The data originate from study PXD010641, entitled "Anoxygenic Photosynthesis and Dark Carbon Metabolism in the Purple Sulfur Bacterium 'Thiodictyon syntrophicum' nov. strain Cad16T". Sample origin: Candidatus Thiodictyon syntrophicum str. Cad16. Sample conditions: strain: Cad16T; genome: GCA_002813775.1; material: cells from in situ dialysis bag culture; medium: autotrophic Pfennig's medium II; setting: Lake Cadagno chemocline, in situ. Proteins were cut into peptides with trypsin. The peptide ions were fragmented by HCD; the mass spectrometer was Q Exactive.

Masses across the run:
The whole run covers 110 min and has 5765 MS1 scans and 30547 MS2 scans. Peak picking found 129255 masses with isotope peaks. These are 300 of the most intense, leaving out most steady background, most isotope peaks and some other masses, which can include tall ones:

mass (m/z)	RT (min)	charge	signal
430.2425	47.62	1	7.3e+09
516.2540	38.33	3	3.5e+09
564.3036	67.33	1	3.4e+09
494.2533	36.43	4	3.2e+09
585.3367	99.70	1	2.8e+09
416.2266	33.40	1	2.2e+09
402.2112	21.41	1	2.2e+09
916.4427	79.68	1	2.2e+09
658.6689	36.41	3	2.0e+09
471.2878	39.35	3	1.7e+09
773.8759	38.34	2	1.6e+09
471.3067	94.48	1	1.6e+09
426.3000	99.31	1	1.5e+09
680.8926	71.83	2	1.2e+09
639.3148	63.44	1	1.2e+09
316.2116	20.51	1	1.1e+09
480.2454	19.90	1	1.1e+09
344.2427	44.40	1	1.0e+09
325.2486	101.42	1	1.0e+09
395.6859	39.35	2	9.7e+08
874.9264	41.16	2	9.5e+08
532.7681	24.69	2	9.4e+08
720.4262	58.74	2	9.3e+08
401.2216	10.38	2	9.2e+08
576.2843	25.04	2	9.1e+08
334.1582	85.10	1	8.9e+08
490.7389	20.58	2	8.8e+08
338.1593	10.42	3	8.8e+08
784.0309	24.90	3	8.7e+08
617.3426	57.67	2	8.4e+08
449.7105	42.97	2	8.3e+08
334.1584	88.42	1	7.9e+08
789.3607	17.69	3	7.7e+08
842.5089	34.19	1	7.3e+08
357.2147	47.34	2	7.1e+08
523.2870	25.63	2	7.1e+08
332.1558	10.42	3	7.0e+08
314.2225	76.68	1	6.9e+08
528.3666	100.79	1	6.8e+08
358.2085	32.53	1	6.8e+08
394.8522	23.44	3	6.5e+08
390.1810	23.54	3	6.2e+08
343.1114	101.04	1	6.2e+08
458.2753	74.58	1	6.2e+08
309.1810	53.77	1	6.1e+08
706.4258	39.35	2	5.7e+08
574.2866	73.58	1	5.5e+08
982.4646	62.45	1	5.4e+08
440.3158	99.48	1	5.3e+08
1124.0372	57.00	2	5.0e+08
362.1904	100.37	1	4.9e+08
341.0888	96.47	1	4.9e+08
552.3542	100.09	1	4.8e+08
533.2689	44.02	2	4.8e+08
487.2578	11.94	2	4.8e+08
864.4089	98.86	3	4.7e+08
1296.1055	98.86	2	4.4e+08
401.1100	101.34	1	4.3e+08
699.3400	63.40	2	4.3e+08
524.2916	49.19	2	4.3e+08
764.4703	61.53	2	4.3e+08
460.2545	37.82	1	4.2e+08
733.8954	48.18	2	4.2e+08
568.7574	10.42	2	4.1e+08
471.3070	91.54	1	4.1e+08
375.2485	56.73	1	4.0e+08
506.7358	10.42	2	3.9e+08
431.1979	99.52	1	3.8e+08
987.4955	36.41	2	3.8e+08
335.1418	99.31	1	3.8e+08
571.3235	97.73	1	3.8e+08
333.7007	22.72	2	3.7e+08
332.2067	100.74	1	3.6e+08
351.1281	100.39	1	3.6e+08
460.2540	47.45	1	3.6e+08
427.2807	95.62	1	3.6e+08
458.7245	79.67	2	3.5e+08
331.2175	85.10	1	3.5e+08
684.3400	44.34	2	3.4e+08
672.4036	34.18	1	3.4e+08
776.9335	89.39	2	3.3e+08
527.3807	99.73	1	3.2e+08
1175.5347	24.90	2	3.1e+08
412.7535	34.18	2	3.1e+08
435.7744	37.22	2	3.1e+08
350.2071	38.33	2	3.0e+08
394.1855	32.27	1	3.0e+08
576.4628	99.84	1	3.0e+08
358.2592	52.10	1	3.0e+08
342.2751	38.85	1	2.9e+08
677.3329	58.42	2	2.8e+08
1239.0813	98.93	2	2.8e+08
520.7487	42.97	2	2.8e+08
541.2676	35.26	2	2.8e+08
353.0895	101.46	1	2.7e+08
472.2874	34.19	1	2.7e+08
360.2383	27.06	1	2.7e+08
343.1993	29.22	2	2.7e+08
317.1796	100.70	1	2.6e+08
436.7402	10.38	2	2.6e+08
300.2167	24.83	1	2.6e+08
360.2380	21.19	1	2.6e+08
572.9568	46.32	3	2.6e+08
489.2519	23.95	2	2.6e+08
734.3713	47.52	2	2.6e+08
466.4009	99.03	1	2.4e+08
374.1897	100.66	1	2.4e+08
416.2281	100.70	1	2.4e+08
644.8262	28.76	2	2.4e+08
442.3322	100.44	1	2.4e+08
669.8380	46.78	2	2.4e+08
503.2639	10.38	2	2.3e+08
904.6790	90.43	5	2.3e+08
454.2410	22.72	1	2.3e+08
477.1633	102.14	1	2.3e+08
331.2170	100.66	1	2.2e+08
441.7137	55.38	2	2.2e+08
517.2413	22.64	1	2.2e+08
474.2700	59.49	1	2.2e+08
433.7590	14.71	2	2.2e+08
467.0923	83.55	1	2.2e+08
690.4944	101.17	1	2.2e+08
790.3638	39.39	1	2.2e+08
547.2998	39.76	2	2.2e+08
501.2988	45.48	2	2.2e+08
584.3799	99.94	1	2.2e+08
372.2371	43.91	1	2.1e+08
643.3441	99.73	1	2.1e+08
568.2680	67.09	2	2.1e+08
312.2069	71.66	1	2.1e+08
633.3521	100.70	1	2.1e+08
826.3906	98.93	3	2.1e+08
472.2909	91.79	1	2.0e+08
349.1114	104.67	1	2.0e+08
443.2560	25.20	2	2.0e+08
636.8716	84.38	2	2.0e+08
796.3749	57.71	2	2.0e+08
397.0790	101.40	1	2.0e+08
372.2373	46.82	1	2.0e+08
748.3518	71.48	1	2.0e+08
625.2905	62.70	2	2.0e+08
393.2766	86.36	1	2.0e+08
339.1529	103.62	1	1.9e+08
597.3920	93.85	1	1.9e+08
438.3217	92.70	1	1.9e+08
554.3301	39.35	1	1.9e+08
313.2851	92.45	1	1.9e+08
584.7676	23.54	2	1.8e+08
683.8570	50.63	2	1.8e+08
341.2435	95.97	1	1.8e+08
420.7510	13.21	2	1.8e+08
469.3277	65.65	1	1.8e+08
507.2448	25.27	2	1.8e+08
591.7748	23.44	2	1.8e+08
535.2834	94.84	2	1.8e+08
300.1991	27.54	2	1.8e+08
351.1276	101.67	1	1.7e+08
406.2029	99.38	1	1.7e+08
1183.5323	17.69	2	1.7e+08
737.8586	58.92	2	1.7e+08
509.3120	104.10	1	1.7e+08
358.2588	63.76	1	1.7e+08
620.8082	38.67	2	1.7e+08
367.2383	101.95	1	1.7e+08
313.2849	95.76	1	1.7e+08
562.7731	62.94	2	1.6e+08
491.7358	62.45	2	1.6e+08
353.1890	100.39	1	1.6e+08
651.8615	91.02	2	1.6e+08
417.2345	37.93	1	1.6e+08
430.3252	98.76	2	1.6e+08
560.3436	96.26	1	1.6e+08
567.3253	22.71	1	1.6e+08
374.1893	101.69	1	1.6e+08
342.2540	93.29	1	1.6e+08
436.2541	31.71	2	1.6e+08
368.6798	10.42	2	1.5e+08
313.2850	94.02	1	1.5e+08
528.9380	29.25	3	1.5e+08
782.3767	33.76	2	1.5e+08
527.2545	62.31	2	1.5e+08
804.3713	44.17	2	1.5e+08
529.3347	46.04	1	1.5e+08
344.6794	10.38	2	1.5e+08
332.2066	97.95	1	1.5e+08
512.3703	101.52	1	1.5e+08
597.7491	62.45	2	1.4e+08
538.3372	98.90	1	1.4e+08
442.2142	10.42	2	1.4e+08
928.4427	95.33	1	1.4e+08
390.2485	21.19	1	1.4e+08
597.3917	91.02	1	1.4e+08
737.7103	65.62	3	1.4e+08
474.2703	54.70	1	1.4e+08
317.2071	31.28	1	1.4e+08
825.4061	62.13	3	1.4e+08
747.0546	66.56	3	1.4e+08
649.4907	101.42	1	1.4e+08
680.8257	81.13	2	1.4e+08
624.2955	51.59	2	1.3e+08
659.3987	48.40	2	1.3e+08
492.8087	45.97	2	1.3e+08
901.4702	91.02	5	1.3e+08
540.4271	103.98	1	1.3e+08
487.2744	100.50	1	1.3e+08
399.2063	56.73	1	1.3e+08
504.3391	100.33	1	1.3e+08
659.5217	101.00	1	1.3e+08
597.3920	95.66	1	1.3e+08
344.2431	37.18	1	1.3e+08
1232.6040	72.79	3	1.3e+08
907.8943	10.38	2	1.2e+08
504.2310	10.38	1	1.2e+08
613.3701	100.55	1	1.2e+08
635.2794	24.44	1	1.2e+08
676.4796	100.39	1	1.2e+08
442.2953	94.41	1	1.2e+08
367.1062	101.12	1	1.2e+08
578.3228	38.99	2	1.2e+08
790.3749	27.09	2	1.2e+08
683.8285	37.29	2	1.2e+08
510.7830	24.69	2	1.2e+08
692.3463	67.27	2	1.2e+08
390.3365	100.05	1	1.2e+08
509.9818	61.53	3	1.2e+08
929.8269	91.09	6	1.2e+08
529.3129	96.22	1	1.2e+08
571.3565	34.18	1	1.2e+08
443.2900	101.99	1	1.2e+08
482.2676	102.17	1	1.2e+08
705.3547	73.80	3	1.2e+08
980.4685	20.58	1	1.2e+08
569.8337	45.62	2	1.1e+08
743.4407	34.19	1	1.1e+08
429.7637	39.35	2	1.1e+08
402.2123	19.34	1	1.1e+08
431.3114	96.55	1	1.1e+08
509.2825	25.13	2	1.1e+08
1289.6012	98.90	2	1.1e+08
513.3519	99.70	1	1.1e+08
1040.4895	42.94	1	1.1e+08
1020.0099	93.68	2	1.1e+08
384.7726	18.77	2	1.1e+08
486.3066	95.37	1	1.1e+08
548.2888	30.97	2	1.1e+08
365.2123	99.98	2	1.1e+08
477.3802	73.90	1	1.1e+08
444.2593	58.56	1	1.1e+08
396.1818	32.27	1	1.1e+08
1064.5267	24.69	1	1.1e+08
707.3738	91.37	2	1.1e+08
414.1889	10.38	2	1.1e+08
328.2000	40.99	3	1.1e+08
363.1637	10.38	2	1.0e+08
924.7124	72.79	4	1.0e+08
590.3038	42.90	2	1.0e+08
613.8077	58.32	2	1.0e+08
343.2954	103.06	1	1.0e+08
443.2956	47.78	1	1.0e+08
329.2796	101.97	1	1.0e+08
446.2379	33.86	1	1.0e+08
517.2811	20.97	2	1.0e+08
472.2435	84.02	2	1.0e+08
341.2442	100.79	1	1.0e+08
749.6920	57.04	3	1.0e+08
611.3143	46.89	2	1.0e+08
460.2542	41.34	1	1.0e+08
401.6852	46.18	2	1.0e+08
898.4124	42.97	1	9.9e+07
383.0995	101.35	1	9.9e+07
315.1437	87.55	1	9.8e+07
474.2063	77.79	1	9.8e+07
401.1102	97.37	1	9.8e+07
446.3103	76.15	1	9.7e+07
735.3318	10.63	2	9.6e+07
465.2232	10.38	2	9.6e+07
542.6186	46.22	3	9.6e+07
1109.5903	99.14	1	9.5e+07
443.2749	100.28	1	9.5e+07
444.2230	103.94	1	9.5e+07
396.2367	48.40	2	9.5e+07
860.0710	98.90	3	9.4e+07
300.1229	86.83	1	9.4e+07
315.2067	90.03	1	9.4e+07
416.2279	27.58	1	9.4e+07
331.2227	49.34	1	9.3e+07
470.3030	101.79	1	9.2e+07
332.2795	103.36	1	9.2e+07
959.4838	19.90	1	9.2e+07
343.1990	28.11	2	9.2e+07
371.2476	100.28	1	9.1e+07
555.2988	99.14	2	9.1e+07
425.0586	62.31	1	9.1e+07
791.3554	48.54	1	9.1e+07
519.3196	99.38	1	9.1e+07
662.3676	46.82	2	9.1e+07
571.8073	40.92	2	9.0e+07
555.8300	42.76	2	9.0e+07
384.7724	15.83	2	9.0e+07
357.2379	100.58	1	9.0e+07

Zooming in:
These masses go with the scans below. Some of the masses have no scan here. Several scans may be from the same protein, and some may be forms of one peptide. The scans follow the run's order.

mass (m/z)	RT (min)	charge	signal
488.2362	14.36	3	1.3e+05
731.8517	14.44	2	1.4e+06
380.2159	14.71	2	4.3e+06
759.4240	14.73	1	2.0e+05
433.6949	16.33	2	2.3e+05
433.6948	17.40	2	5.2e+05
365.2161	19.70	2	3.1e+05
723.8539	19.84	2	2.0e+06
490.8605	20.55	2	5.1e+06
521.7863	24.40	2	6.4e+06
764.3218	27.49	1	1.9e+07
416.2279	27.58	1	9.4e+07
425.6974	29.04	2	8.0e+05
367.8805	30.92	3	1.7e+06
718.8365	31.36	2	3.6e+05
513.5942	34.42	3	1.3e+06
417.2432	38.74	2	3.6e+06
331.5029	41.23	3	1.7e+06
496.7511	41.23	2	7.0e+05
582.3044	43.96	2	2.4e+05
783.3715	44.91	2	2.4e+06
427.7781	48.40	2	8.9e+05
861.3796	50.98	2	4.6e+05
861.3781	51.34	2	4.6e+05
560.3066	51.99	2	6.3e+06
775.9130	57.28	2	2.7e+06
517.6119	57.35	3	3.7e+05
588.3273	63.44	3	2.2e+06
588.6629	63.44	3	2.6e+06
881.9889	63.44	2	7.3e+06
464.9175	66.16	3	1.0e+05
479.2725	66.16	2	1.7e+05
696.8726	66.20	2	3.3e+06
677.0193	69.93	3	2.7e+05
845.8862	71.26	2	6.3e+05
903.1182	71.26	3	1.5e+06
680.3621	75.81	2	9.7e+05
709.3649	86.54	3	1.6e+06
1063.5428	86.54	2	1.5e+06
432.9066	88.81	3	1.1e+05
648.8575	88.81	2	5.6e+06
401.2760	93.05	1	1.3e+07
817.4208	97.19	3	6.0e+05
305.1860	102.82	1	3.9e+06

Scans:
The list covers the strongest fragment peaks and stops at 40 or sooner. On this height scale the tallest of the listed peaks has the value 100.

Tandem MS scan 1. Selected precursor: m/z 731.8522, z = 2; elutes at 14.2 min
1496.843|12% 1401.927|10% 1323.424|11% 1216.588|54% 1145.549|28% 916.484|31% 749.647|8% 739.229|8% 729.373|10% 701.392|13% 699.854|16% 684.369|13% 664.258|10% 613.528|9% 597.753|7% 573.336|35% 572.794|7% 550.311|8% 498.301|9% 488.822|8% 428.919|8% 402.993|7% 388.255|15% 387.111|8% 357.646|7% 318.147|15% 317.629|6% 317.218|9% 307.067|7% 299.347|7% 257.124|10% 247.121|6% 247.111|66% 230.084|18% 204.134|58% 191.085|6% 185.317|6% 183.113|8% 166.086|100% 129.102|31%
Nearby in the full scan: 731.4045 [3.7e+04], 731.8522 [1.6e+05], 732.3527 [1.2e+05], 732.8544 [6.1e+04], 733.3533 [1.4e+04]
What each peak is:
204.13,y2
317.22,y3
388.26,y4
573.34,y6
701.39,y7
916.48,y9
1145.55,y11
1216.59,y12
247.11,b2
318.15,b3
129.10,y1-H2O
684.37,y7-NH3
183.11,b2-CH4SO
699.85,p-CH4SO 2+
257.12,int. QQ
Interpretation: VM(ox)ANDSQQGQALGK (confidence 0.99)

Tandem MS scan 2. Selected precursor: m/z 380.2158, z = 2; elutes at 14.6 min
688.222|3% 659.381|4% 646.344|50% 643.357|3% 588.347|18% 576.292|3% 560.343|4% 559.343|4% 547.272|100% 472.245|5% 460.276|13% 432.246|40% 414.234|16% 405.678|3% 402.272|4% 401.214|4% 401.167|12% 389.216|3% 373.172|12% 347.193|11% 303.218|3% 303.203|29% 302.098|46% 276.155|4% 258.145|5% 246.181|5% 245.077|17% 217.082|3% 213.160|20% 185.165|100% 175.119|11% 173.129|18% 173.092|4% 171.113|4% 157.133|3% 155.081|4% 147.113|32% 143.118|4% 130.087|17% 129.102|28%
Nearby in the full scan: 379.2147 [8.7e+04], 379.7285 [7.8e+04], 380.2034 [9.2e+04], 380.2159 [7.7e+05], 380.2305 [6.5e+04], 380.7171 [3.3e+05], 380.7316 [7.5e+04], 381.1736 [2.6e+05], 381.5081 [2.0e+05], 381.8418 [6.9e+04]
What each peak is:
147.11,y1
246.18,y2
303.20,y3
432.25,y4
547.27,y5
646.34,y6
213.16,b2
129.10,y1-H2O
130.09,y1-NH3
414.23,y4-H2O
185.17,a2
217.08,int. DE-CO
245.08,int. DE
302.10,int. DEG
401.17,int. VDEG
Interpretation: LVDEGVK (confidence 0.99)

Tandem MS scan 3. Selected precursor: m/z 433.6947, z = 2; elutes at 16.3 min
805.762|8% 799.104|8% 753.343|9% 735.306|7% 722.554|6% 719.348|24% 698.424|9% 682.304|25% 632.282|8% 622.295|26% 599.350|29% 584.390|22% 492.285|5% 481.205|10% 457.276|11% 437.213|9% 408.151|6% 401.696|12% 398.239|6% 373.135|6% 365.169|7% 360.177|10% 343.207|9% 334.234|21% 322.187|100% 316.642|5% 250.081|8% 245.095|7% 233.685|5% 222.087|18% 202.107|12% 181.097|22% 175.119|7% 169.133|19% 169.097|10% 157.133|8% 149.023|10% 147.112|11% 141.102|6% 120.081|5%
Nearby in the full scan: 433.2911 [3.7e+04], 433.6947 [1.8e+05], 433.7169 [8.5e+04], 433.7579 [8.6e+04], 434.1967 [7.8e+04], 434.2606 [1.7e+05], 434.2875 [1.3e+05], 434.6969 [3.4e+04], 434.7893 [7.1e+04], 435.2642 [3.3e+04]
What each peak is:
175.12,y1
322.19,y2
437.21,y3
622.30,y6
719.35,y7
360.18,y7 2+
245.10,b2
181.10,b2-CH4SO
481.21,b6-CH4SO
401.70,p-CH4SO 2+
120.08,imm F
Interpretation: M(ox)PGGADFR (confidence 0.99)

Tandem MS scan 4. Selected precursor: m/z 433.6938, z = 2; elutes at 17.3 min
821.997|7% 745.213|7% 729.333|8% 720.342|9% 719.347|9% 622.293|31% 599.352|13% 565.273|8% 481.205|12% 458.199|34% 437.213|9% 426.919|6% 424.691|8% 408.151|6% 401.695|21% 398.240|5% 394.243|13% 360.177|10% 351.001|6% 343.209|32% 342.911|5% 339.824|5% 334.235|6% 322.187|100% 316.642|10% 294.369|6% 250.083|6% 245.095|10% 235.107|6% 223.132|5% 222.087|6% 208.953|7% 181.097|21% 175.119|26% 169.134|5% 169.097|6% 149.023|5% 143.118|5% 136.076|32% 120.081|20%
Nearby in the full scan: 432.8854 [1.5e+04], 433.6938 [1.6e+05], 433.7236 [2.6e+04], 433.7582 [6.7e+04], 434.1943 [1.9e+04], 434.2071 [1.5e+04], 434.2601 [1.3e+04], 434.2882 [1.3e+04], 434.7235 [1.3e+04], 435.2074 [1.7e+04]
The same precursor as scan 3. Recurring here: scan 3's b2, y1, y2, y3, y6, y7 and y7 2+.
What each peak is:
175.12,y1
322.19,y2
437.21,y3
565.27,y5
622.29,y6
719.35,y7
360.18,y7 2+
245.10,b2
181.10,b2-CH4SO
481.21,b6-CH4SO
401.70,p-CH4SO 2+
424.69,p-H2O 2+
120.08,imm F
Interpretation: M(ox)PGGADFR (confidence 0.99)

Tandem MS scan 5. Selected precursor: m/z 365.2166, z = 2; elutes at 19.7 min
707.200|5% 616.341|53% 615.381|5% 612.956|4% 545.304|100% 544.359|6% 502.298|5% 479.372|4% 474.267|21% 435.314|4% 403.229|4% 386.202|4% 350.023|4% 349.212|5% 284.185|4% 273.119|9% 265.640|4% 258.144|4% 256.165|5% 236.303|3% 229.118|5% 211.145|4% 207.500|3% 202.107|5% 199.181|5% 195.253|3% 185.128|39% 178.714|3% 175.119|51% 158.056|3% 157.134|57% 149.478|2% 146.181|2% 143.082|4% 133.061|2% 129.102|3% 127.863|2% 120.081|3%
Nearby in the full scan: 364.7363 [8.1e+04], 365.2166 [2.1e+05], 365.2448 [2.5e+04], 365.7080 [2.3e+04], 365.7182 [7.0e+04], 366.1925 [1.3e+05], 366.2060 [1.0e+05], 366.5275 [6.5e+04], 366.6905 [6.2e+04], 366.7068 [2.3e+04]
What each peak is:
175.12,y1
403.23,y3
474.27,y4
545.30,y5
616.34,y6
185.13,b2
256.17,b3
273.12,y2-NH3
386.20,y3-NH3
157.13,a2
143.08,int. AA
229.12,int. ID
Interpretation: LAAAIDR (confidence 0.70); another sequence or form (confidence 0.30)

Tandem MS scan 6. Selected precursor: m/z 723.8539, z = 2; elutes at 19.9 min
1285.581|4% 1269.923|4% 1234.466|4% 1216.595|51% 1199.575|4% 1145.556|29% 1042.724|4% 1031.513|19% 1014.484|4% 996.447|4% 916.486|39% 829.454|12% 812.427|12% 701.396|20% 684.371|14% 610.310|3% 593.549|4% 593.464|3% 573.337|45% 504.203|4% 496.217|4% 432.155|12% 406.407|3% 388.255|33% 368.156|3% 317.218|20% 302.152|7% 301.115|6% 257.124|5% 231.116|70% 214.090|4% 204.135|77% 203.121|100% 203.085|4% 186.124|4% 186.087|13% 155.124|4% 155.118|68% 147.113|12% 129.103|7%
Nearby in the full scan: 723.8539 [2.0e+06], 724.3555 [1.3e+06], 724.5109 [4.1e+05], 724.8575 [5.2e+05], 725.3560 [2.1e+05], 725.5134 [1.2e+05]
Against scan 1, the neutral mass is about 16.00 Da lighter. Shared peaks include that scan's y2, y3, y4, y6, y7, y9, y11 and y12. Moved by the same mass: that scan's b2 to 231.12, b3 to 302.15.
What each peak is:
147.11,y1
204.14,y2
317.22,y3
388.26,y4
573.34,y6
701.40,y7
829.45,y8
916.49,y9
1031.51,y10
1145.56,y11
1216.60,y12
231.12,b2
302.15,b3
129.10,y1-H2O
186.12,y2-H2O
684.37,y7-NH3
812.43,y8-NH3
1014.48,y10-NH3
1199.58,y12-NH3
203.12,a2
186.09,int. AN
203.09,int. MA
257.12,int. QQ
301.12,int. AND
432.16,int. MAND
Interpretation: VMANDSQQGQALGK (confidence 0.99)

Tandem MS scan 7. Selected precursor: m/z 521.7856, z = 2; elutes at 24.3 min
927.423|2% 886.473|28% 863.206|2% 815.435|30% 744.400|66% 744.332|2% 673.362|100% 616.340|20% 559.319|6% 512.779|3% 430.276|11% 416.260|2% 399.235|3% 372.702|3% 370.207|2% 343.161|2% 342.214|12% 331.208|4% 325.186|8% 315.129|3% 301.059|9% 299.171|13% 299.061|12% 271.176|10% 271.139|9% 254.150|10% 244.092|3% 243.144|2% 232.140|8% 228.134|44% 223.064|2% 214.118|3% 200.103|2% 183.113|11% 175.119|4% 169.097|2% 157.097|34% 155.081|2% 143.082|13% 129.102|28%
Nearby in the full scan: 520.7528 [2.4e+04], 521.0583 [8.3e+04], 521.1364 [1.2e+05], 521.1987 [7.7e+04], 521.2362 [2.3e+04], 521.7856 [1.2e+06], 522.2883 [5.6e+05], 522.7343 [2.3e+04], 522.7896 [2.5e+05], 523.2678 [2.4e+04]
What each peak is:
175.12,y1
232.14,y2
331.21,y3
430.28,y4
559.32,y5
616.34,y6
673.36,y7
744.40,y8
372.70,y8 2+
815.44,y9
886.47,y10
157.10,b2
228.13,b3
299.17,b4
370.21,b5
129.10,a2
271.18,a4
342.21,a5
512.78,p-H2O 2+
143.08,int. AA
200.10,int. AAG
214.12,int. AAA
244.09,int. GGE
271.14,int. AAAG
315.13,int. AGGE
343.16,int. GGEV
Interpretation: GVAAAGGEVVGR (confidence 0.99)

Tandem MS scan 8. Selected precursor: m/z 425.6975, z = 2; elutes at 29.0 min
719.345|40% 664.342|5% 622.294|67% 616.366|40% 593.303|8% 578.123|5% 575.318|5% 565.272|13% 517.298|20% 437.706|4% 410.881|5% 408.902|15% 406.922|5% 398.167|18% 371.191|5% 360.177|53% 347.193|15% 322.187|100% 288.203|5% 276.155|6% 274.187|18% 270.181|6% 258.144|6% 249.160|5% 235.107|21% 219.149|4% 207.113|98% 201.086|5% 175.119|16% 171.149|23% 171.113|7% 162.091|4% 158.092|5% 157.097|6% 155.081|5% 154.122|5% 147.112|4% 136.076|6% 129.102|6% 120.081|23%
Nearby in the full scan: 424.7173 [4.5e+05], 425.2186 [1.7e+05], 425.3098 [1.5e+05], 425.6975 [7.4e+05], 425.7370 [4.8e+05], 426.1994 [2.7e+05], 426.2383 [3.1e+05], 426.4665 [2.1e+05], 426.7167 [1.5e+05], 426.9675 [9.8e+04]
Compared with scan 4, this peptide measures about 15.99 Da lighter. Recurring here: scan 4's y1, y2, y5, y6, y7 and y7 2+.
What each peak is:
175.12,y1
322.19,y2
565.27,y5
622.29,y6
719.35,y7
360.18,y7 2+
158.09,y1-NH3
155.08,int. PG
398.17,int. PGGAD
120.08,imm F
Interpretation: MPGGADFR (confidence 0.99)

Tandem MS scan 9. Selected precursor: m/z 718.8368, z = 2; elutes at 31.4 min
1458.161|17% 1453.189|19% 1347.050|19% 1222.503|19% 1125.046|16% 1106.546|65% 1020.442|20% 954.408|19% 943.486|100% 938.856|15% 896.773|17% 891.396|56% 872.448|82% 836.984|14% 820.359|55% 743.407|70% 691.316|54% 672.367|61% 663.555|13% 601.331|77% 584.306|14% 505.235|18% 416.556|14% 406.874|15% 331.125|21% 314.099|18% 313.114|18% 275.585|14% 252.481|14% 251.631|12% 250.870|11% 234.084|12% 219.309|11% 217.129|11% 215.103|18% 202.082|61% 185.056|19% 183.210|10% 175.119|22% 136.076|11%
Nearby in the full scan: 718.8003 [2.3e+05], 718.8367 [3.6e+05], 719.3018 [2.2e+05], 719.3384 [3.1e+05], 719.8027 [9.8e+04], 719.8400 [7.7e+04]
What each peak is:
175.12,y1
601.33,y5
672.37,y6
743.41,y7
872.45,y8
943.49,y9
1106.55,y10
202.08,b2
331.13,b3
584.31,y5-NH3
185.06,b2-NH3
313.11,b3-H2O
314.10,b3-NH3
136.08,imm Y
Interpretation: NSEYAEAAPTVER (confidence 0.99)
Likely also present: VDSDEAEWNSER, 2+, precursor 718.80. Ions: b2 215.10, y4 505.24, y5 691.32, y6 820.36, y7 891.40, y8 1020.44, y10 1222.50

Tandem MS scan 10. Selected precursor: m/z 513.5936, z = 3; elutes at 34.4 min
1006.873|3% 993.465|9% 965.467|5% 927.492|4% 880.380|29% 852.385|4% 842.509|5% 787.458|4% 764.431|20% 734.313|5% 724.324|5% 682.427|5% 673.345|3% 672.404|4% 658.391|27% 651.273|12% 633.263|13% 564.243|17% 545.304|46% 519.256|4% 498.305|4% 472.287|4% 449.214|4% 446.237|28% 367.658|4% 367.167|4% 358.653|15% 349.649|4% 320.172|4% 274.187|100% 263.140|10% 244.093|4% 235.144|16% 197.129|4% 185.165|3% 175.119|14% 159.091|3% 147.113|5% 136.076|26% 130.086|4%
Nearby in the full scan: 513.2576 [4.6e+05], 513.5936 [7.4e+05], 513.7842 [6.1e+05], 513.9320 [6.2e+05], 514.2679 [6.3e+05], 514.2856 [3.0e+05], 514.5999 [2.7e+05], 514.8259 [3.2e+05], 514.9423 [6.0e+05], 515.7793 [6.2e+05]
What each peak is:
175.12,y1
274.19,y2
446.24,y4
545.30,y5
658.39,y6
320.17,b2
449.21,b3
564.24,b4
651.27,b5
880.38,b7
993.47,b8
633.26,b5-H2O
734.31,b6-H2O
367.66,b6-H2O 2+
852.39,a7
965.47,a8
136.08,imm Y
Interpretation: RYEDSTQLVGDVR at M+1 (confidence 0.90)

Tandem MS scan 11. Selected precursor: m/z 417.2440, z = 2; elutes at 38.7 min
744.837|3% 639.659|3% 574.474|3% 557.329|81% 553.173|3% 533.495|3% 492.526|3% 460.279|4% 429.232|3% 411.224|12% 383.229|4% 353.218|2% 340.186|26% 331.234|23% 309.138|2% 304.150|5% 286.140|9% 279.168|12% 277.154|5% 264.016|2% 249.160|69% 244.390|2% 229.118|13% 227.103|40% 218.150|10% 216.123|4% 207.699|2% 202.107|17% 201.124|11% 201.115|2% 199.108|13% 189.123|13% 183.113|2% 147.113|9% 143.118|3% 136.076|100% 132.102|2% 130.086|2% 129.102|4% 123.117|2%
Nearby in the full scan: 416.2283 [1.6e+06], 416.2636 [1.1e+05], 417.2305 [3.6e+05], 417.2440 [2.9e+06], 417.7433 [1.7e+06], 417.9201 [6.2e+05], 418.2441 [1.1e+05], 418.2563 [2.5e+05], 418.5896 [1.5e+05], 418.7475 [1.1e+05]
What each peak is:
147.11,y1
218.15,y2
331.23,y3
460.28,y4
557.33,y5
279.17,y5 2+
277.15,b2
129.10,y1-H2O
130.09,y1-NH3
201.12,y2-NH3
249.16,a2
199.11,int. PE-CO
227.10,int. PE
340.19,int. LPE
411.22,int. PELA
136.08,imm Y
Interpretation: YLPELAK (confidence 0.99)

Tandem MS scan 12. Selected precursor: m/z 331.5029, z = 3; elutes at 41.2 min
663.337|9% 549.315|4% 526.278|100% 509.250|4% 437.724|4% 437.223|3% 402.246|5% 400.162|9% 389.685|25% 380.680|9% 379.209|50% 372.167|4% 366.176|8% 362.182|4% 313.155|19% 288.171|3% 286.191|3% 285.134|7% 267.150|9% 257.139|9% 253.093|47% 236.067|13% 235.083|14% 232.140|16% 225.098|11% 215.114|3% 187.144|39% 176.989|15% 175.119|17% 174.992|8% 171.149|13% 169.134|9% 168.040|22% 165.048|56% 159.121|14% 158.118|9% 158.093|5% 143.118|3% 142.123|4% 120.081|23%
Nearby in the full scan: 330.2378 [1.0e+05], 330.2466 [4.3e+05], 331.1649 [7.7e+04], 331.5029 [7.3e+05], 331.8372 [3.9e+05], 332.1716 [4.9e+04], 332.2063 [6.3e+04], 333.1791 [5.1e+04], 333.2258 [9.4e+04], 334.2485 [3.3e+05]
What each peak is:
175.12,y1
232.14,y2
379.21,y3
526.28,y4
663.34,y5
389.69,y6 2+
158.09,y1-NH3
215.11,y2-NH3
362.18,y3-NH3
509.25,y4-NH3
380.68,y6-H2O 2+
437.22,y7-H2O 2+
187.14,a2
225.10,int. DH-CO
253.09,int. DH
257.14,int. HF-CO
285.13,int. HF
366.18,int. LDH
400.16,int. DHF
120.08,imm F
Interpretation: TLDHFFGR (confidence 0.99)

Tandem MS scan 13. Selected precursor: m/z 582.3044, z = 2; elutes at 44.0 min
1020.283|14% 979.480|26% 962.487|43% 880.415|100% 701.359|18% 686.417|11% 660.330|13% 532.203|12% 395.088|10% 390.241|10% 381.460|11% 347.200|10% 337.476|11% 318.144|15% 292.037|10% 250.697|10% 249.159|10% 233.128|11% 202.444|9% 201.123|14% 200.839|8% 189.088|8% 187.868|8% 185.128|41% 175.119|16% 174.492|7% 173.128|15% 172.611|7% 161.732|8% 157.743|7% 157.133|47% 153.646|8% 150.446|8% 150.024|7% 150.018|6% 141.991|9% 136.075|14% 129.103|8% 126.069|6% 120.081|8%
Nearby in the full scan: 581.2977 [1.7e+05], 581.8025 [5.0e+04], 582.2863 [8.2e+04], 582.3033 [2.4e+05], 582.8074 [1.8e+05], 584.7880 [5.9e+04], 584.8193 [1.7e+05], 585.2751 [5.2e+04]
What each peak is:
175.12,y1
660.33,y5
880.42,y7
979.48,y8
185.13,b2
157.13,a2
136.08,imm Y
Interpretation: ALVGYNEELR (confidence 0.65); another sequence or form (confidence 0.35)

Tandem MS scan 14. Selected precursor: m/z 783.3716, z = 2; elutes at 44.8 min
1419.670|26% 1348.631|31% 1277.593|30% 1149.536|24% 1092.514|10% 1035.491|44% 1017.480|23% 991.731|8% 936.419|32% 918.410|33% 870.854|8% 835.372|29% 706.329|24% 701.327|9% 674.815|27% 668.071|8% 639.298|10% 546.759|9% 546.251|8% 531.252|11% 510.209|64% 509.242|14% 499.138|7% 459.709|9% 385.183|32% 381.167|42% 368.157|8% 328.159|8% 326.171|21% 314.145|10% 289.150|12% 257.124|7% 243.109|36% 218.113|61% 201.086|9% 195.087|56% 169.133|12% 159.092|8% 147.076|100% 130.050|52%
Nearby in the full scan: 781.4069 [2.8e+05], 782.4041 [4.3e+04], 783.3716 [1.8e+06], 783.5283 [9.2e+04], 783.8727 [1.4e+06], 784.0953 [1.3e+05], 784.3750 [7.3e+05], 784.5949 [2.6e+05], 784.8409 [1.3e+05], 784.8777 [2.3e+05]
What each peak is:
147.08,y1
218.11,y2
289.15,y3
531.25,y6
195.09,b2
381.17,b3
510.21,b4
706.33,b6
835.37,b7
936.42,b8
1035.49,b9
1092.51,b10
546.76,b10 2+
1149.54,b11
1277.59,b12
639.30,b12 2+
1348.63,b13
674.82,b13 2+
1419.67,b14
130.05,y1-NH3
201.09,y2-NH3
918.41,b8-H2O
459.71,b8-H2O 2+
1017.48,b9-H2O
509.24,b9-H2O 2+
701.33,b14-H2O 2+
243.11,int. GGQ
257.12,int. GQA
314.15,int. GGQA
326.17,int. EPV
328.16,int. GQAA
159.09,imm W
Interpretation: GHWEPVETVGGQAAQ (confidence 0.99)

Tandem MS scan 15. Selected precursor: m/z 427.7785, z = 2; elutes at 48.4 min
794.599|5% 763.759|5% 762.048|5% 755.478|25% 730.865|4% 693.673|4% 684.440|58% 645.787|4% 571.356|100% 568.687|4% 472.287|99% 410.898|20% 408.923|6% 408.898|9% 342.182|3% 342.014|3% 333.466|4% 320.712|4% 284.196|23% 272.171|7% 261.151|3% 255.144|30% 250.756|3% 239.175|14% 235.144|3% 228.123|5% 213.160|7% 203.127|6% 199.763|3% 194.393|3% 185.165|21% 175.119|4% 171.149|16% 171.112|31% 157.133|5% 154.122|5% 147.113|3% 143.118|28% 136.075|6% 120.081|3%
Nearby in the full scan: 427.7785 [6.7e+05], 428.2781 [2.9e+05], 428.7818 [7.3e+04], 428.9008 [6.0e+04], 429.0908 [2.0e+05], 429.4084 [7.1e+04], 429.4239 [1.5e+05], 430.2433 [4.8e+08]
What each peak is: none made
Interpretation: unidentified

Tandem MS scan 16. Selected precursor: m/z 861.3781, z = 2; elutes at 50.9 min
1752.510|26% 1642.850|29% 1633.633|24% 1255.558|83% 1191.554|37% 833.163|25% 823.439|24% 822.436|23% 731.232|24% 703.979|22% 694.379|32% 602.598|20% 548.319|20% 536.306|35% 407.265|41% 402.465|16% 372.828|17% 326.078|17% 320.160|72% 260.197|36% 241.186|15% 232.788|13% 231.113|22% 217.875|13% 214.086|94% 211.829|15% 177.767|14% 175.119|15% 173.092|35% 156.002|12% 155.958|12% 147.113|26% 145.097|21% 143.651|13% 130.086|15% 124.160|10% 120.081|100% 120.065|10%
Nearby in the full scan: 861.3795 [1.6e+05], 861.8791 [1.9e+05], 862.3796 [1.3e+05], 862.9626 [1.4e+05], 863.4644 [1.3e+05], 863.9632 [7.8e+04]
What each peak is:
147.11,y1
260.20,y2
407.27,y3
536.31,y4
694.38,y6
822.44,y7
1255.56,y12
173.09,b2
320.16,b3
130.09,y1-NH3
145.10,a2
120.08,imm F
823.44,y7 M+1
Interpretation: TAFM(ox)GGDGM(ox)QSAEFLK (confidence 0.99)

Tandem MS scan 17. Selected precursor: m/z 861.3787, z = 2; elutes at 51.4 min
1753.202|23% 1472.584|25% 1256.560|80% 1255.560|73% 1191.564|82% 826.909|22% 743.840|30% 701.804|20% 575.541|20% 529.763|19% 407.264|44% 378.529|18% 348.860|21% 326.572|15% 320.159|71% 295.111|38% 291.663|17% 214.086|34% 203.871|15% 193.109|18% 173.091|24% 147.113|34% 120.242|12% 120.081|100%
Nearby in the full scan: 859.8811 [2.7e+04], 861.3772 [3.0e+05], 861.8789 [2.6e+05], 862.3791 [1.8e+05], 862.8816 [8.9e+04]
The same precursor as scan 16. The peaks in common include that scan's b2, b3, y1, y3 and y12.
What each peak is:
147.11,y1
407.26,y3
1255.56,y12
701.80,y13 2+
173.09,b2
320.16,b3
1191.56,y12-CH4SO
295.11,int. FM(ox)
120.08,imm F
1256.56,y12 M+1
Interpretation: TAFM(ox)GGDGM(ox)QSAEFLK (confidence 0.90)

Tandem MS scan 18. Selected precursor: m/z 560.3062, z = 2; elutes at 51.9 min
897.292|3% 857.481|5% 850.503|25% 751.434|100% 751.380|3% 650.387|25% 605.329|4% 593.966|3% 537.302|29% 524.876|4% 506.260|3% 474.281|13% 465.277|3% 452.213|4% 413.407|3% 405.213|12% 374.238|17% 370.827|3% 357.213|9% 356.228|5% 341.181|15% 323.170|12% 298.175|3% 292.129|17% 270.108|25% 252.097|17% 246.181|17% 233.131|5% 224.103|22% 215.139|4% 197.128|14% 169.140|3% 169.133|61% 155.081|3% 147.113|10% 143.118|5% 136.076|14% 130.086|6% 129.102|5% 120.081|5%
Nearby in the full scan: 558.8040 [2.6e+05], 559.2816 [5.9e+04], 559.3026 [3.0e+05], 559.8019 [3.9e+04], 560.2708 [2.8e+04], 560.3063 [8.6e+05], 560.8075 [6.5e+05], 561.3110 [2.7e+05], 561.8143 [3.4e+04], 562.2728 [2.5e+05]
What each peak is:
147.11,y1
246.18,y2
374.24,y3
537.30,y4
650.39,y5
751.43,y6
850.50,y7
474.28,y8 2+
270.11,b3
129.10,y1-H2O
130.09,y1-NH3
356.23,y3-H2O
357.21,y3-NH3
465.28,y8-H2O 2+
252.10,b3-H2O
452.21,b5-H2O
155.08,int. GP
169.13,int. PV-CO
197.13,int. PV
215.14,int. TL
292.13,int. YQ
298.18,int. PVT
405.21,int. LYQ
506.26,int. TLYQ
136.08,imm Y
Interpretation: DGPVTLYQVK (confidence 0.99)

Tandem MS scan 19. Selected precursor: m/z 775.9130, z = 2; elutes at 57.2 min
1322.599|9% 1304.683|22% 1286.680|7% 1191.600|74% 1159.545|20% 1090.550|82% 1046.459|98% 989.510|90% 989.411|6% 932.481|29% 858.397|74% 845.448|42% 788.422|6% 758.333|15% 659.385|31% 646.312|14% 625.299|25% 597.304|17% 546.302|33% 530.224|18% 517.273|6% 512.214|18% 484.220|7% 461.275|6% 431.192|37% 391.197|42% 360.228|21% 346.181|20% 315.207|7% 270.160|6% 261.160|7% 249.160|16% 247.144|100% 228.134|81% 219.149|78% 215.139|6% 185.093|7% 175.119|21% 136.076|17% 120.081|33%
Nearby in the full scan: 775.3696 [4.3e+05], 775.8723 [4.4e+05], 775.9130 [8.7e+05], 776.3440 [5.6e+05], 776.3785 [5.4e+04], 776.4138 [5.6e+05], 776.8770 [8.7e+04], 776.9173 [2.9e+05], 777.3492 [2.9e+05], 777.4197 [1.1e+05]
What each peak is:
175.12,y1
346.18,y3
546.30,y5
659.39,y6
788.42,y7
845.45,y8
932.48,y9
989.51,y10
1090.55,y11
1191.60,y12
1304.68,y13
247.14,b2
360.23,b3
461.28,b4
1286.68,y13-H2O
219.15,a2
215.14,int. LT
261.16,int. FL
120.08,imm F
Interpretation: VFLTTGSGEITVNGR (confidence 0.99)
Likely also present: INYIGMPDEAAAER, 2+, precursor 775.37. Ions: b2 228.13, b3 391.20, y5 517.27, y6 646.31, y8 858.40, y10 1046.46, y11 1159.55, y12 1322.60

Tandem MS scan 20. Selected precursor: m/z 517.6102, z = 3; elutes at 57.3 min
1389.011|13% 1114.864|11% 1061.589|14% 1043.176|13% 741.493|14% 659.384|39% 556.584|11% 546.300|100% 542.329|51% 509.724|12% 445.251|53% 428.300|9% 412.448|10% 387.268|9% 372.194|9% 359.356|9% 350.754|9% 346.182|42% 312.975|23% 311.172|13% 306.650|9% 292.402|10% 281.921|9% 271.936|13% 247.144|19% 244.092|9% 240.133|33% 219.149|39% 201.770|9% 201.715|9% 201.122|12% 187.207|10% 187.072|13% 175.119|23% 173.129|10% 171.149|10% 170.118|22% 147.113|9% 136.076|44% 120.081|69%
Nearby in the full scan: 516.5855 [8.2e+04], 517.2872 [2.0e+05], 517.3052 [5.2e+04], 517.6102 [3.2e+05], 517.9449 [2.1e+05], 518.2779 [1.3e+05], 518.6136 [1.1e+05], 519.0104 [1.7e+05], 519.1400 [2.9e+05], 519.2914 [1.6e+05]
Same neutral mass as scan 19, at another charge and at about the same time. The peaks in common include scan 19's b2, y1, y3, y5 and y6.
What each peak is:
175.12,y1
346.18,y3
445.25,y4
546.30,y5
659.38,y6
247.14,b2
219.15,a2
173.13,int. TV-CO
187.07,int. GE
201.12,int. TV
120.08,imm F
Interpretation: VFLTTGSGEITVNGR (confidence 0.90)

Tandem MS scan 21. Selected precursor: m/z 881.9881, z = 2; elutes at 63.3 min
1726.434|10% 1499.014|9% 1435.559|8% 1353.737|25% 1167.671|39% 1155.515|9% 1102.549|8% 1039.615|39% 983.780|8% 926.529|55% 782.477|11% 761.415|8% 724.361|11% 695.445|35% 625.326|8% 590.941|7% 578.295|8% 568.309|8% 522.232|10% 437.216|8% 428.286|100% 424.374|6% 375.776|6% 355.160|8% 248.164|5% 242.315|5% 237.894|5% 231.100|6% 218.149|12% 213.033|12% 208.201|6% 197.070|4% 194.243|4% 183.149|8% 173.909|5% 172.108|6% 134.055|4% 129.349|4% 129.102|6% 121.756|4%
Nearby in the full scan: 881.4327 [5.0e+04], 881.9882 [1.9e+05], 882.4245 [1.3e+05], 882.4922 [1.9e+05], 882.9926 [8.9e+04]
What each peak is:
218.15,y2
428.29,y4
695.45,y7
782.48,y8
926.53,y10
1039.62,y11
1167.67,y13
1353.74,y15
761.42,y17 2+
724.36,b9
129.10,y1-H2O
578.30,b7-H2O
355.16,int. PAGE
Interpretation: LAGPAGEGAIGSSPGLPLAK (confidence 0.90)

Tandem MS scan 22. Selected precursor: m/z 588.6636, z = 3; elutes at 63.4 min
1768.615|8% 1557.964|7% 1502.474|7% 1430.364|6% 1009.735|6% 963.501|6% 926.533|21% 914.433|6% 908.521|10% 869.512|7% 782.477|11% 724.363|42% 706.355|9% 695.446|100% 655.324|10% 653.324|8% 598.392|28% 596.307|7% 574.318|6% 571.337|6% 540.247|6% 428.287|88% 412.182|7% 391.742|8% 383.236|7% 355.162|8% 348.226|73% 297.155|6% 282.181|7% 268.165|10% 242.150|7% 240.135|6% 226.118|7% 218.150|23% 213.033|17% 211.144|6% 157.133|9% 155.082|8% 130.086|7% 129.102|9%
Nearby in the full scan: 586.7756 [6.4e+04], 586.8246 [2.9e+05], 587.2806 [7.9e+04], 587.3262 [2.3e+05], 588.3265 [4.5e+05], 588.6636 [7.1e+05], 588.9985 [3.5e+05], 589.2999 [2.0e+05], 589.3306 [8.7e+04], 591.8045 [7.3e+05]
What each peak is:
218.15,y2
428.29,y4
598.39,y6
695.45,y7
348.23,y7 2+
782.48,y8
391.74,y8 2+
869.51,y9
926.53,y10
242.15,b3
596.31,b7
653.32,b8
724.36,b9
129.10,y1-H2O
130.09,y1-NH3
908.52,y10-H2O
706.36,b9-H2O
157.13,a2
155.08,int. GP
211.14,int. LP
226.12,int. AGP
268.17,int. PGL
282.18,int. PLA
297.16,int. AGPA
355.16,int. PAGE
412.18,int. PAGEG
Interpretation: LAGPAGEGAIGSSPGLPLAK at M+1 (confidence 0.99)

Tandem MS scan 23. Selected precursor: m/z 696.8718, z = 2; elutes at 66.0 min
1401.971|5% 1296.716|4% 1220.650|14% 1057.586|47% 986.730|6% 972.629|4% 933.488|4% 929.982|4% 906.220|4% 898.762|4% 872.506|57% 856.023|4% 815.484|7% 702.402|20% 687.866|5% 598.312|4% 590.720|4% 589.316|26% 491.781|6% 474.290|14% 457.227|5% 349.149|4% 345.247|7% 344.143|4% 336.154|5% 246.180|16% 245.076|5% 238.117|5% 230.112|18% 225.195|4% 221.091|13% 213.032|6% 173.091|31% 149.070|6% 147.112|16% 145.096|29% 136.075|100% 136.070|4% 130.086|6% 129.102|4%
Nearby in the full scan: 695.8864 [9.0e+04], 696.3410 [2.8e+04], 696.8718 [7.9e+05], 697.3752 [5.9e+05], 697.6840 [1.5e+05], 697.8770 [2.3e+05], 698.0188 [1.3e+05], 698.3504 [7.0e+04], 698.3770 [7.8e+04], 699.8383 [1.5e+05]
What each peak is:
147.11,y1
246.18,y2
345.25,y3
474.29,y4
589.32,y5
702.40,y6
815.48,y7
872.51,y8
1057.59,y10
1220.65,y11
173.09,b2
336.15,b3
129.10,y1-H2O
130.09,y1-NH3
491.78,y9-H2O 2+
145.10,a2
687.87,p-H2O 2+
221.09,int. YG
245.08,int. DE
344.14,int. DEV
349.15,int. YGQ
457.23,int. IDEV
136.08,imm Y
Interpretation: TAYGQGLIDEVVK (confidence 0.99)

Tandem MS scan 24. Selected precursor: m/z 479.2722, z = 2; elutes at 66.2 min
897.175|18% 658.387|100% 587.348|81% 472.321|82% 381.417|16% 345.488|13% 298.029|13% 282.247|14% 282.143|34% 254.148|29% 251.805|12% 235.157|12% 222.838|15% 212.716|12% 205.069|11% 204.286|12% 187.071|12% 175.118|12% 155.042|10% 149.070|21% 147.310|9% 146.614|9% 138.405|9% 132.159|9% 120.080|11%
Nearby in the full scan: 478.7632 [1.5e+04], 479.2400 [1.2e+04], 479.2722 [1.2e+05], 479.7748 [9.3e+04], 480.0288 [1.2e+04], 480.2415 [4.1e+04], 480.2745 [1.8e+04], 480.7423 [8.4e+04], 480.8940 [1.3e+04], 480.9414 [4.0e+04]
What each peak is:
175.12,y1
472.32,y4
587.35,y5
658.39,y6
187.07,b2
282.14,b3-H2O
Interpretation: EGIADLIAR (confidence 0.99)

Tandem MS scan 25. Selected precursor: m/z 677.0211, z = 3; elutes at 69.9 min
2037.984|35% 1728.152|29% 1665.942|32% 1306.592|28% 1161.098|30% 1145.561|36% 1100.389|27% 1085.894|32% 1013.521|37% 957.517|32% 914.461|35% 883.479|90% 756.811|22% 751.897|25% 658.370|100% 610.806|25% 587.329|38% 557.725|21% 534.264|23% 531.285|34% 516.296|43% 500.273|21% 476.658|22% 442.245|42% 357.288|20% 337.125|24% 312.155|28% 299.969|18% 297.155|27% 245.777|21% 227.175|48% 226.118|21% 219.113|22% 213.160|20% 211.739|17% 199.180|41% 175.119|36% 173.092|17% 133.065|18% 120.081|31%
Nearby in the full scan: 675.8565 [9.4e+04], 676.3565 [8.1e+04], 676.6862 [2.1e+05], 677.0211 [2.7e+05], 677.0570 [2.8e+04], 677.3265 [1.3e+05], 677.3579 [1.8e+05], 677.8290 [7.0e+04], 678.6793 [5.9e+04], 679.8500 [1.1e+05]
What each peak is:
175.12,y1
516.30,y4
587.33,y5
658.37,y6
883.48,y8
442.25,y8 2+
1145.56,b11
1013.52,b10-NH3
297.16,int. PQA
312.16,int. PDV
120.08,imm F
Interpretation: KPDVVVFGGMDPQAAPMIR at M+1 (confidence 0.90)

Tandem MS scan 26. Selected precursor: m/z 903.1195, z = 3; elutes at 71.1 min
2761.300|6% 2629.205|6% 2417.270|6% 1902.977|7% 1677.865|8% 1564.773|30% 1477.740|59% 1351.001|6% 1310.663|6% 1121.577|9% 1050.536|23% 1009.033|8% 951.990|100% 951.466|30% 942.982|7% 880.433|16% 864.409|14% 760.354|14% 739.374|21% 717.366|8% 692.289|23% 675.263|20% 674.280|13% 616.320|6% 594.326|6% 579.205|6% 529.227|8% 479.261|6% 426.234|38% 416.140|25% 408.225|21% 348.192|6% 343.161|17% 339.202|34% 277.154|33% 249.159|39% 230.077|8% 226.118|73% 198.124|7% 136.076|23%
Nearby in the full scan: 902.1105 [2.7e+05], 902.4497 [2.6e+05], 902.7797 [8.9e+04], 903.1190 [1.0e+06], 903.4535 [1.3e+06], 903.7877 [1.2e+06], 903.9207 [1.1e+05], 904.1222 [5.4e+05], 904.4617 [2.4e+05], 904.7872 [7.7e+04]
What each peak is:
479.26,y4
616.32,y5
717.37,y6
880.43,y7
951.47,y8
1050.54,y9
1121.58,y10
1477.74,y14
739.37,y14 2+
1564.77,y15
1677.87,y16
1902.98,y18
951.99,y18 2+
277.15,b2
348.19,b3
692.29,b6
942.98,y18-H2O 2+
674.28,b6-H2O
675.26,b6-NH3
249.16,a2
198.12,int. PQ-CO
226.12,int. PQ
230.08,int. DN
339.20,int. IPQ
343.16,int. NDI
416.14,int. ADND
426.23,int. PQIS
594.33,int. PQISPA
136.08,imm Y
Interpretation: IYADNDIPQISPASTAVAYTHQGFK (confidence 0.99)

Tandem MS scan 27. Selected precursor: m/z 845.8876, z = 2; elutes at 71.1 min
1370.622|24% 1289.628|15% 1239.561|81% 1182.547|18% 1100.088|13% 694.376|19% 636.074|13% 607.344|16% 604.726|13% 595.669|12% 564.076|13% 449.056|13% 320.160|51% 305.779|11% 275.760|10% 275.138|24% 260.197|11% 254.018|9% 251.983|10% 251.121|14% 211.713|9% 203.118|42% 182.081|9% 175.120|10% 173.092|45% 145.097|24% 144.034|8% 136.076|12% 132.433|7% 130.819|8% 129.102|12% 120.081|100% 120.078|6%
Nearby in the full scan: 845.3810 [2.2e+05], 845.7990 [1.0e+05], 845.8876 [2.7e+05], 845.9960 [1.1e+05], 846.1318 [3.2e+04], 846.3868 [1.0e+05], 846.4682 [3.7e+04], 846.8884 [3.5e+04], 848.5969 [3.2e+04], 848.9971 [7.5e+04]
What each peak is:
260.20,y2
607.34,y5
694.38,y6
1182.55,y11
1239.56,y12
173.09,b2
320.16,b3
129.10,y1-H2O
145.10,a2
120.08,imm F
Interpretation: TAFMGGDGMQSAEFLK at M+1 (confidence 0.90)

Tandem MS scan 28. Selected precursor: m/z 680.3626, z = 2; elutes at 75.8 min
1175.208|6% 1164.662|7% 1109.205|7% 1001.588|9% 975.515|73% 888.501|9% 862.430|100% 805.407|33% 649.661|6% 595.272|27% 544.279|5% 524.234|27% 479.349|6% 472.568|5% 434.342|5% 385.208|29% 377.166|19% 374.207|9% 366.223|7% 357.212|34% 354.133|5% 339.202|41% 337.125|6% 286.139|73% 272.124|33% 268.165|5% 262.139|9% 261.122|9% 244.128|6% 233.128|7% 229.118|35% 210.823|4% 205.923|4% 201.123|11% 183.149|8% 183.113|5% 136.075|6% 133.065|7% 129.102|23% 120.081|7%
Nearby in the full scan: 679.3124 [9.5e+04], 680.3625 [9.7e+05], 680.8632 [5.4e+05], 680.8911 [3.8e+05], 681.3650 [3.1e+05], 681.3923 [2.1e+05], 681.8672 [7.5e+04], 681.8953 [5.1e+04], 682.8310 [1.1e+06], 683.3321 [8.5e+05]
What each peak is:
262.14,y2
377.17,y3
524.23,y4
595.27,y5
805.41,y7
862.43,y8
975.52,y9
229.12,b2
286.14,b3
385.21,b4
129.10,y1-H2O
244.13,y2-H2O
201.12,a2
357.21,a4
268.17,int. IGP
272.12,int. DGV
339.20,int. GPIA
544.28,int. PIAFD
120.08,imm F
Interpretation: IDGVIGPIAFDDK (confidence 0.99)

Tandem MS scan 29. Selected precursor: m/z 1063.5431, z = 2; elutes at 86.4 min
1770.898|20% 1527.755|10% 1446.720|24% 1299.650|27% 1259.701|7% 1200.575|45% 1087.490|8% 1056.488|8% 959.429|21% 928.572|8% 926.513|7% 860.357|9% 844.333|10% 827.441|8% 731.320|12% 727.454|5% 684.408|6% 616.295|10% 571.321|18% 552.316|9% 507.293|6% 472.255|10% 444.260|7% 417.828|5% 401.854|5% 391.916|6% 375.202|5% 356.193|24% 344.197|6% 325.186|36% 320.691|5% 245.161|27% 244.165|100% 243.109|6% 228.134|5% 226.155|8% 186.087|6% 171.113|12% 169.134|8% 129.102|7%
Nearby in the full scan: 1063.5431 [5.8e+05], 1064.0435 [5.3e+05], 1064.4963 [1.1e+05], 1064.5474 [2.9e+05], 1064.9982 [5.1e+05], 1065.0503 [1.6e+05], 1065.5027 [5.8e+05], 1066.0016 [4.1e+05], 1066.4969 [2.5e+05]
What each peak is:
244.17,y2
616.30,y6
731.32,y7
860.36,y8
959.43,y9
1087.49,y10
1200.58,y11
1299.65,y12
1446.72,y13
1770.90,y16
171.11,b2
228.13,b3
356.19,b4
552.32,b6
827.44,b8
926.51,b9
129.10,y1-H2O
226.16,y2-H2O
186.09,int. GQ
243.11,int. GGQ
325.19,int. QPV
375.20,int. VQF
472.26,int. PVQF
571.32,int. PVQFV
684.41,int. PVQFVL
Interpretation: LGGQPVQFVLQVEDDAADPK (confidence 0.99)

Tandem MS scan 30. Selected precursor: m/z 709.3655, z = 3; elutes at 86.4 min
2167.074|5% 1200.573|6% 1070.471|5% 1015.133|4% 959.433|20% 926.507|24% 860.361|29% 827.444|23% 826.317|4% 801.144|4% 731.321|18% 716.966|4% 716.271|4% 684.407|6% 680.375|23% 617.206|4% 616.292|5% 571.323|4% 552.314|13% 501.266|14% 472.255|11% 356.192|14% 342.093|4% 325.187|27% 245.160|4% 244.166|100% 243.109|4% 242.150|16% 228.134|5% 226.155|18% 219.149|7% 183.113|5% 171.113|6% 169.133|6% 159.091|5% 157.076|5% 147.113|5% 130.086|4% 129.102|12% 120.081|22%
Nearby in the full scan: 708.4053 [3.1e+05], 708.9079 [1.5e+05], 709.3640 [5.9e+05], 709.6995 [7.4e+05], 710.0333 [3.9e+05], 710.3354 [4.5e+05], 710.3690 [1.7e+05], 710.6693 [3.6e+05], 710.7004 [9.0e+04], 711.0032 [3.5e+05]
The same neutral mass as scan 29, in a different charge state and at about the same time. Recurring here: that scan's b8, b9, y2, y6, y7, y8, y9 and y11.
What each peak is:
147.11,y1
244.17,y2
501.27,y5
616.29,y6
731.32,y7
860.36,y8
959.43,y9
1200.57,y11
171.11,b2
228.13,b3
356.19,b4
552.31,b6
680.38,b7
827.44,b8
926.51,b9
129.10,y1-H2O
130.09,y1-NH3
226.16,y2-H2O
1070.47,y10-NH3
242.15,int. LQ
243.11,int. GGQ
325.19,int. QPV
472.26,int. PVQF
571.32,int. PVQFV
684.41,int. PVQFVL
120.08,imm F
Interpretation: LGGQPVQFVLQVEDDAADPK (confidence 0.99)

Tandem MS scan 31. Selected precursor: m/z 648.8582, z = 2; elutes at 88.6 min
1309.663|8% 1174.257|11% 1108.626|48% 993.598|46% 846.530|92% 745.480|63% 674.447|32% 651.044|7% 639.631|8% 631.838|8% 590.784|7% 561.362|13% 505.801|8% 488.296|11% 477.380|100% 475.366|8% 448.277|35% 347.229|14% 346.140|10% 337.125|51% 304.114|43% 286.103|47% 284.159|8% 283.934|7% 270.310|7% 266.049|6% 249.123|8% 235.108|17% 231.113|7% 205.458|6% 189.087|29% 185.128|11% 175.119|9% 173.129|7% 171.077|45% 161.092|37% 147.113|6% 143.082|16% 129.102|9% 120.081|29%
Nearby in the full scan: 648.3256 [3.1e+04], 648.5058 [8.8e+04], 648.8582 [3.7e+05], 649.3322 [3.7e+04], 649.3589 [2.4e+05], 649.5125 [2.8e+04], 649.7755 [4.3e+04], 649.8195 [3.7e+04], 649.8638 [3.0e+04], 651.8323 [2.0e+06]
What each peak is:
147.11,y1
347.23,y3
448.28,y4
561.36,y5
674.45,y6
745.48,y7
846.53,y8
993.60,y9
1108.63,y10
189.09,b2
304.11,b3
129.10,y1-H2O
488.30,y9-H2O 2+
171.08,b2-H2O
286.10,b3-H2O
161.09,a2
185.13,int. AI
231.11,int. FT-H2O
249.12,int. FT
120.08,imm F
Interpretation: STDFTAILTSLK (confidence 0.99)

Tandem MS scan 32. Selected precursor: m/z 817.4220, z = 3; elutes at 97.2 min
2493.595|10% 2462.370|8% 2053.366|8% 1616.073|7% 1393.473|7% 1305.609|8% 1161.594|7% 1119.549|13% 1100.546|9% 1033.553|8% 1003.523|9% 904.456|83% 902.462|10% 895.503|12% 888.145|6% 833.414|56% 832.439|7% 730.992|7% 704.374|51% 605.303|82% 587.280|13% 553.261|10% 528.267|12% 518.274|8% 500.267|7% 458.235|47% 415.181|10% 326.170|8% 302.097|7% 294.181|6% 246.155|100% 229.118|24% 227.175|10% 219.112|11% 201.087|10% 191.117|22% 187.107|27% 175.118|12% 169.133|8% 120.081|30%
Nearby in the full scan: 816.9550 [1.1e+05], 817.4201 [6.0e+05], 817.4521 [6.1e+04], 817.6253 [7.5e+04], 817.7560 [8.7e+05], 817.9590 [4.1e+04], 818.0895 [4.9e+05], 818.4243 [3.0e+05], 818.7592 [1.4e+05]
What each peak is:
175.12,y1
246.16,y2
458.24,y4
704.37,y6
833.41,y7
904.46,y8
1003.52,y9
219.11,b2
1033.55,b10
1100.55,y10-H2O
587.28,b6-H2O
902.46,b9-H2O
191.12,a2
201.09,int. AE
227.18,int. IL
229.12,int. LD
302.10,int. DAD
415.18,int. LDAD
120.08,imm F
Interpretation: AFEGTVTTILLDADVAEVFPDAR (confidence 0.90)

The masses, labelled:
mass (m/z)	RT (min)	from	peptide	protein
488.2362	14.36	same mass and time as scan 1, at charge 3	VM(ox)ANDSQQGQALGK	Branched chain amino acid ABC transporter substrate-binding protein (A0A2K8UBE9)
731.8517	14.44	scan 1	VM(ox)ANDSQQGQALGK	Branched chain amino acid ABC transporter substrate-binding protein (A0A2K8UBE9)
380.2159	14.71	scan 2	LVDEGVK	Branched chain amino acid ABC transporter substrate-binding protein (A0A2K8UBE9)
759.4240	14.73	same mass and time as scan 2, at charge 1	LVDEGVK	Branched chain amino acid ABC transporter substrate-binding protein (A0A2K8UBE9)
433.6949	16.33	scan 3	M(ox)PGGADFR	Branched chain amino acid ABC transporter substrate-binding protein (A0A2K8UBE9)
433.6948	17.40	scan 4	M(ox)PGGADFR	Branched chain amino acid ABC transporter substrate-binding protein (A0A2K8UBE9)
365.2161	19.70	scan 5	LAAAIDR (uncertain)	-
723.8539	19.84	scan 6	VMANDSQQGQALGK	Branched chain amino acid ABC transporter substrate-binding protein (A0A2K8UBE9)
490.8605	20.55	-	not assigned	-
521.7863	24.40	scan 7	GVAAAGGEVVGR	Branched chain amino acid ABC transporter substrate-binding protein (A0A2K8UBE9)
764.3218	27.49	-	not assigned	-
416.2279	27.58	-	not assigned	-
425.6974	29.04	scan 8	MPGGADFR	Branched chain amino acid ABC transporter substrate-binding protein (A0A2K8UBE9)
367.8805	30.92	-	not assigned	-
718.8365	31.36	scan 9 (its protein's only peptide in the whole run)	NSEYAEAAPTVER	Uncharacterized protein (A0A2K8U9M4) (rests on one peptide)
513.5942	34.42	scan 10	RYEDSTQLVGDVR at M+1	-
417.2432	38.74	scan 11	YLPELAK	Branched chain amino acid ABC transporter substrate-binding protein (A0A2K8UBE9)
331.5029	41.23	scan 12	TLDHFFGR	rpsI
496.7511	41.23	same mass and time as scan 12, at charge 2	TLDHFFGR	rpsI
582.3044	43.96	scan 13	ALVGYNEELR (uncertain)	rpsI, if the peptide is right
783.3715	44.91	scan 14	GHWEPVETVGGQAAQ	Branched chain amino acid ABC transporter substrate-binding protein (A0A2K8UBE9)
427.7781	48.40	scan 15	not assigned	-
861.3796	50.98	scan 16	TAFM(ox)GGDGM(ox)QSAEFLK	Branched chain amino acid ABC transporter substrate-binding protein (A0A2K8UBE9)
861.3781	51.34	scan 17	TAFM(ox)GGDGM(ox)QSAEFLK	Branched chain amino acid ABC transporter substrate-binding protein (A0A2K8UBE9)
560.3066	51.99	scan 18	DGPVTLYQVK	Branched chain amino acid ABC transporter substrate-binding protein (A0A2K8UBE9)
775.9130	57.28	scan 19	VFLTTGSGEITVNGR	rpsI
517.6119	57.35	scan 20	VFLTTGSGEITVNGR	rpsI
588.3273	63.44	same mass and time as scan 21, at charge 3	LAGPAGEGAIGSSPGLPLAK	Branched chain amino acid ABC transporter substrate-binding protein (A0A2K8UBE9)
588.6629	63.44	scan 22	LAGPAGEGAIGSSPGLPLAK at M+1	Branched chain amino acid ABC transporter substrate-binding protein (A0A2K8UBE9)
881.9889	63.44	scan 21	LAGPAGEGAIGSSPGLPLAK	Branched chain amino acid ABC transporter substrate-binding protein (A0A2K8UBE9)
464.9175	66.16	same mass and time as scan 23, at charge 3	TAYGQGLIDEVVK	Branched chain amino acid ABC transporter substrate-binding protein (A0A2K8UBE9)
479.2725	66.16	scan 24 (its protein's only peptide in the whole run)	EGIADLIAR	cbiA (rests on one peptide)
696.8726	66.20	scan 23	TAYGQGLIDEVVK	Branched chain amino acid ABC transporter substrate-binding protein (A0A2K8UBE9)
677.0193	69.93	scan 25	KPDVVVFGGMDPQAAPMIR at M+1	Branched chain amino acid ABC transporter substrate-binding protein (A0A2K8UBE9)
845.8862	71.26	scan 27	TAFMGGDGMQSAEFLK at M+1	Branched chain amino acid ABC transporter substrate-binding protein (A0A2K8UBE9)
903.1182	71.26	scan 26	IYADNDIPQISPASTAVAYTHQGFK	Branched chain amino acid ABC transporter substrate-binding protein (A0A2K8UBE9)
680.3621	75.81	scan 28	IDGVIGPIAFDDK	Branched chain amino acid ABC transporter substrate-binding protein (A0A2K8UBE9)
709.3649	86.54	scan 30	LGGQPVQFVLQVEDDAADPK	Branched chain amino acid ABC transporter substrate-binding protein (A0A2K8UBE9)
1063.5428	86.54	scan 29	LGGQPVQFVLQVEDDAADPK	Branched chain amino acid ABC transporter substrate-binding protein (A0A2K8UBE9)
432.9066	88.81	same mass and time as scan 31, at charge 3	STDFTAILTSLK	Branched chain amino acid ABC transporter substrate-binding protein (A0A2K8UBE9)
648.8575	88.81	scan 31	STDFTAILTSLK	Branched chain amino acid ABC transporter substrate-binding protein (A0A2K8UBE9)
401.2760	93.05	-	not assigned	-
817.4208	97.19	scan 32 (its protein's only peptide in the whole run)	AFEGTVTTILLDADVAEVFPDAR	Uncharacterized protein (A0A2K8UBZ7) (rests on one peptide)
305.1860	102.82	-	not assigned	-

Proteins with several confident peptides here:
- Scans 1, 2, 3, 4, 6, 7, 8, 11, 14, 16, 17, 18, 21, 22, 23, 25, 26, 27, 28, 29, 30 and 31: 15 peptides of Branched chain amino acid ABC transporter substrate-binding protein (THSYN_19440, A0A2K8UBE9, Candidatus Thiodictyon). These scans cover residues 65-84, 93-99, 116-140, 145-158, 174-198, 205-216, 219-237, 246-289, 328-334, 337-349, 354-363 and 365-379 of its 379 residues.
- Scans 12, 19 and 20: 2 peptides of Small ribosomal subunit protein uS9 (rpsI, A0A2K8UF04, Candidatus Thiodictyon). These scans cover residues 18-40 of its 129 residues. Scan 13 may belong here too.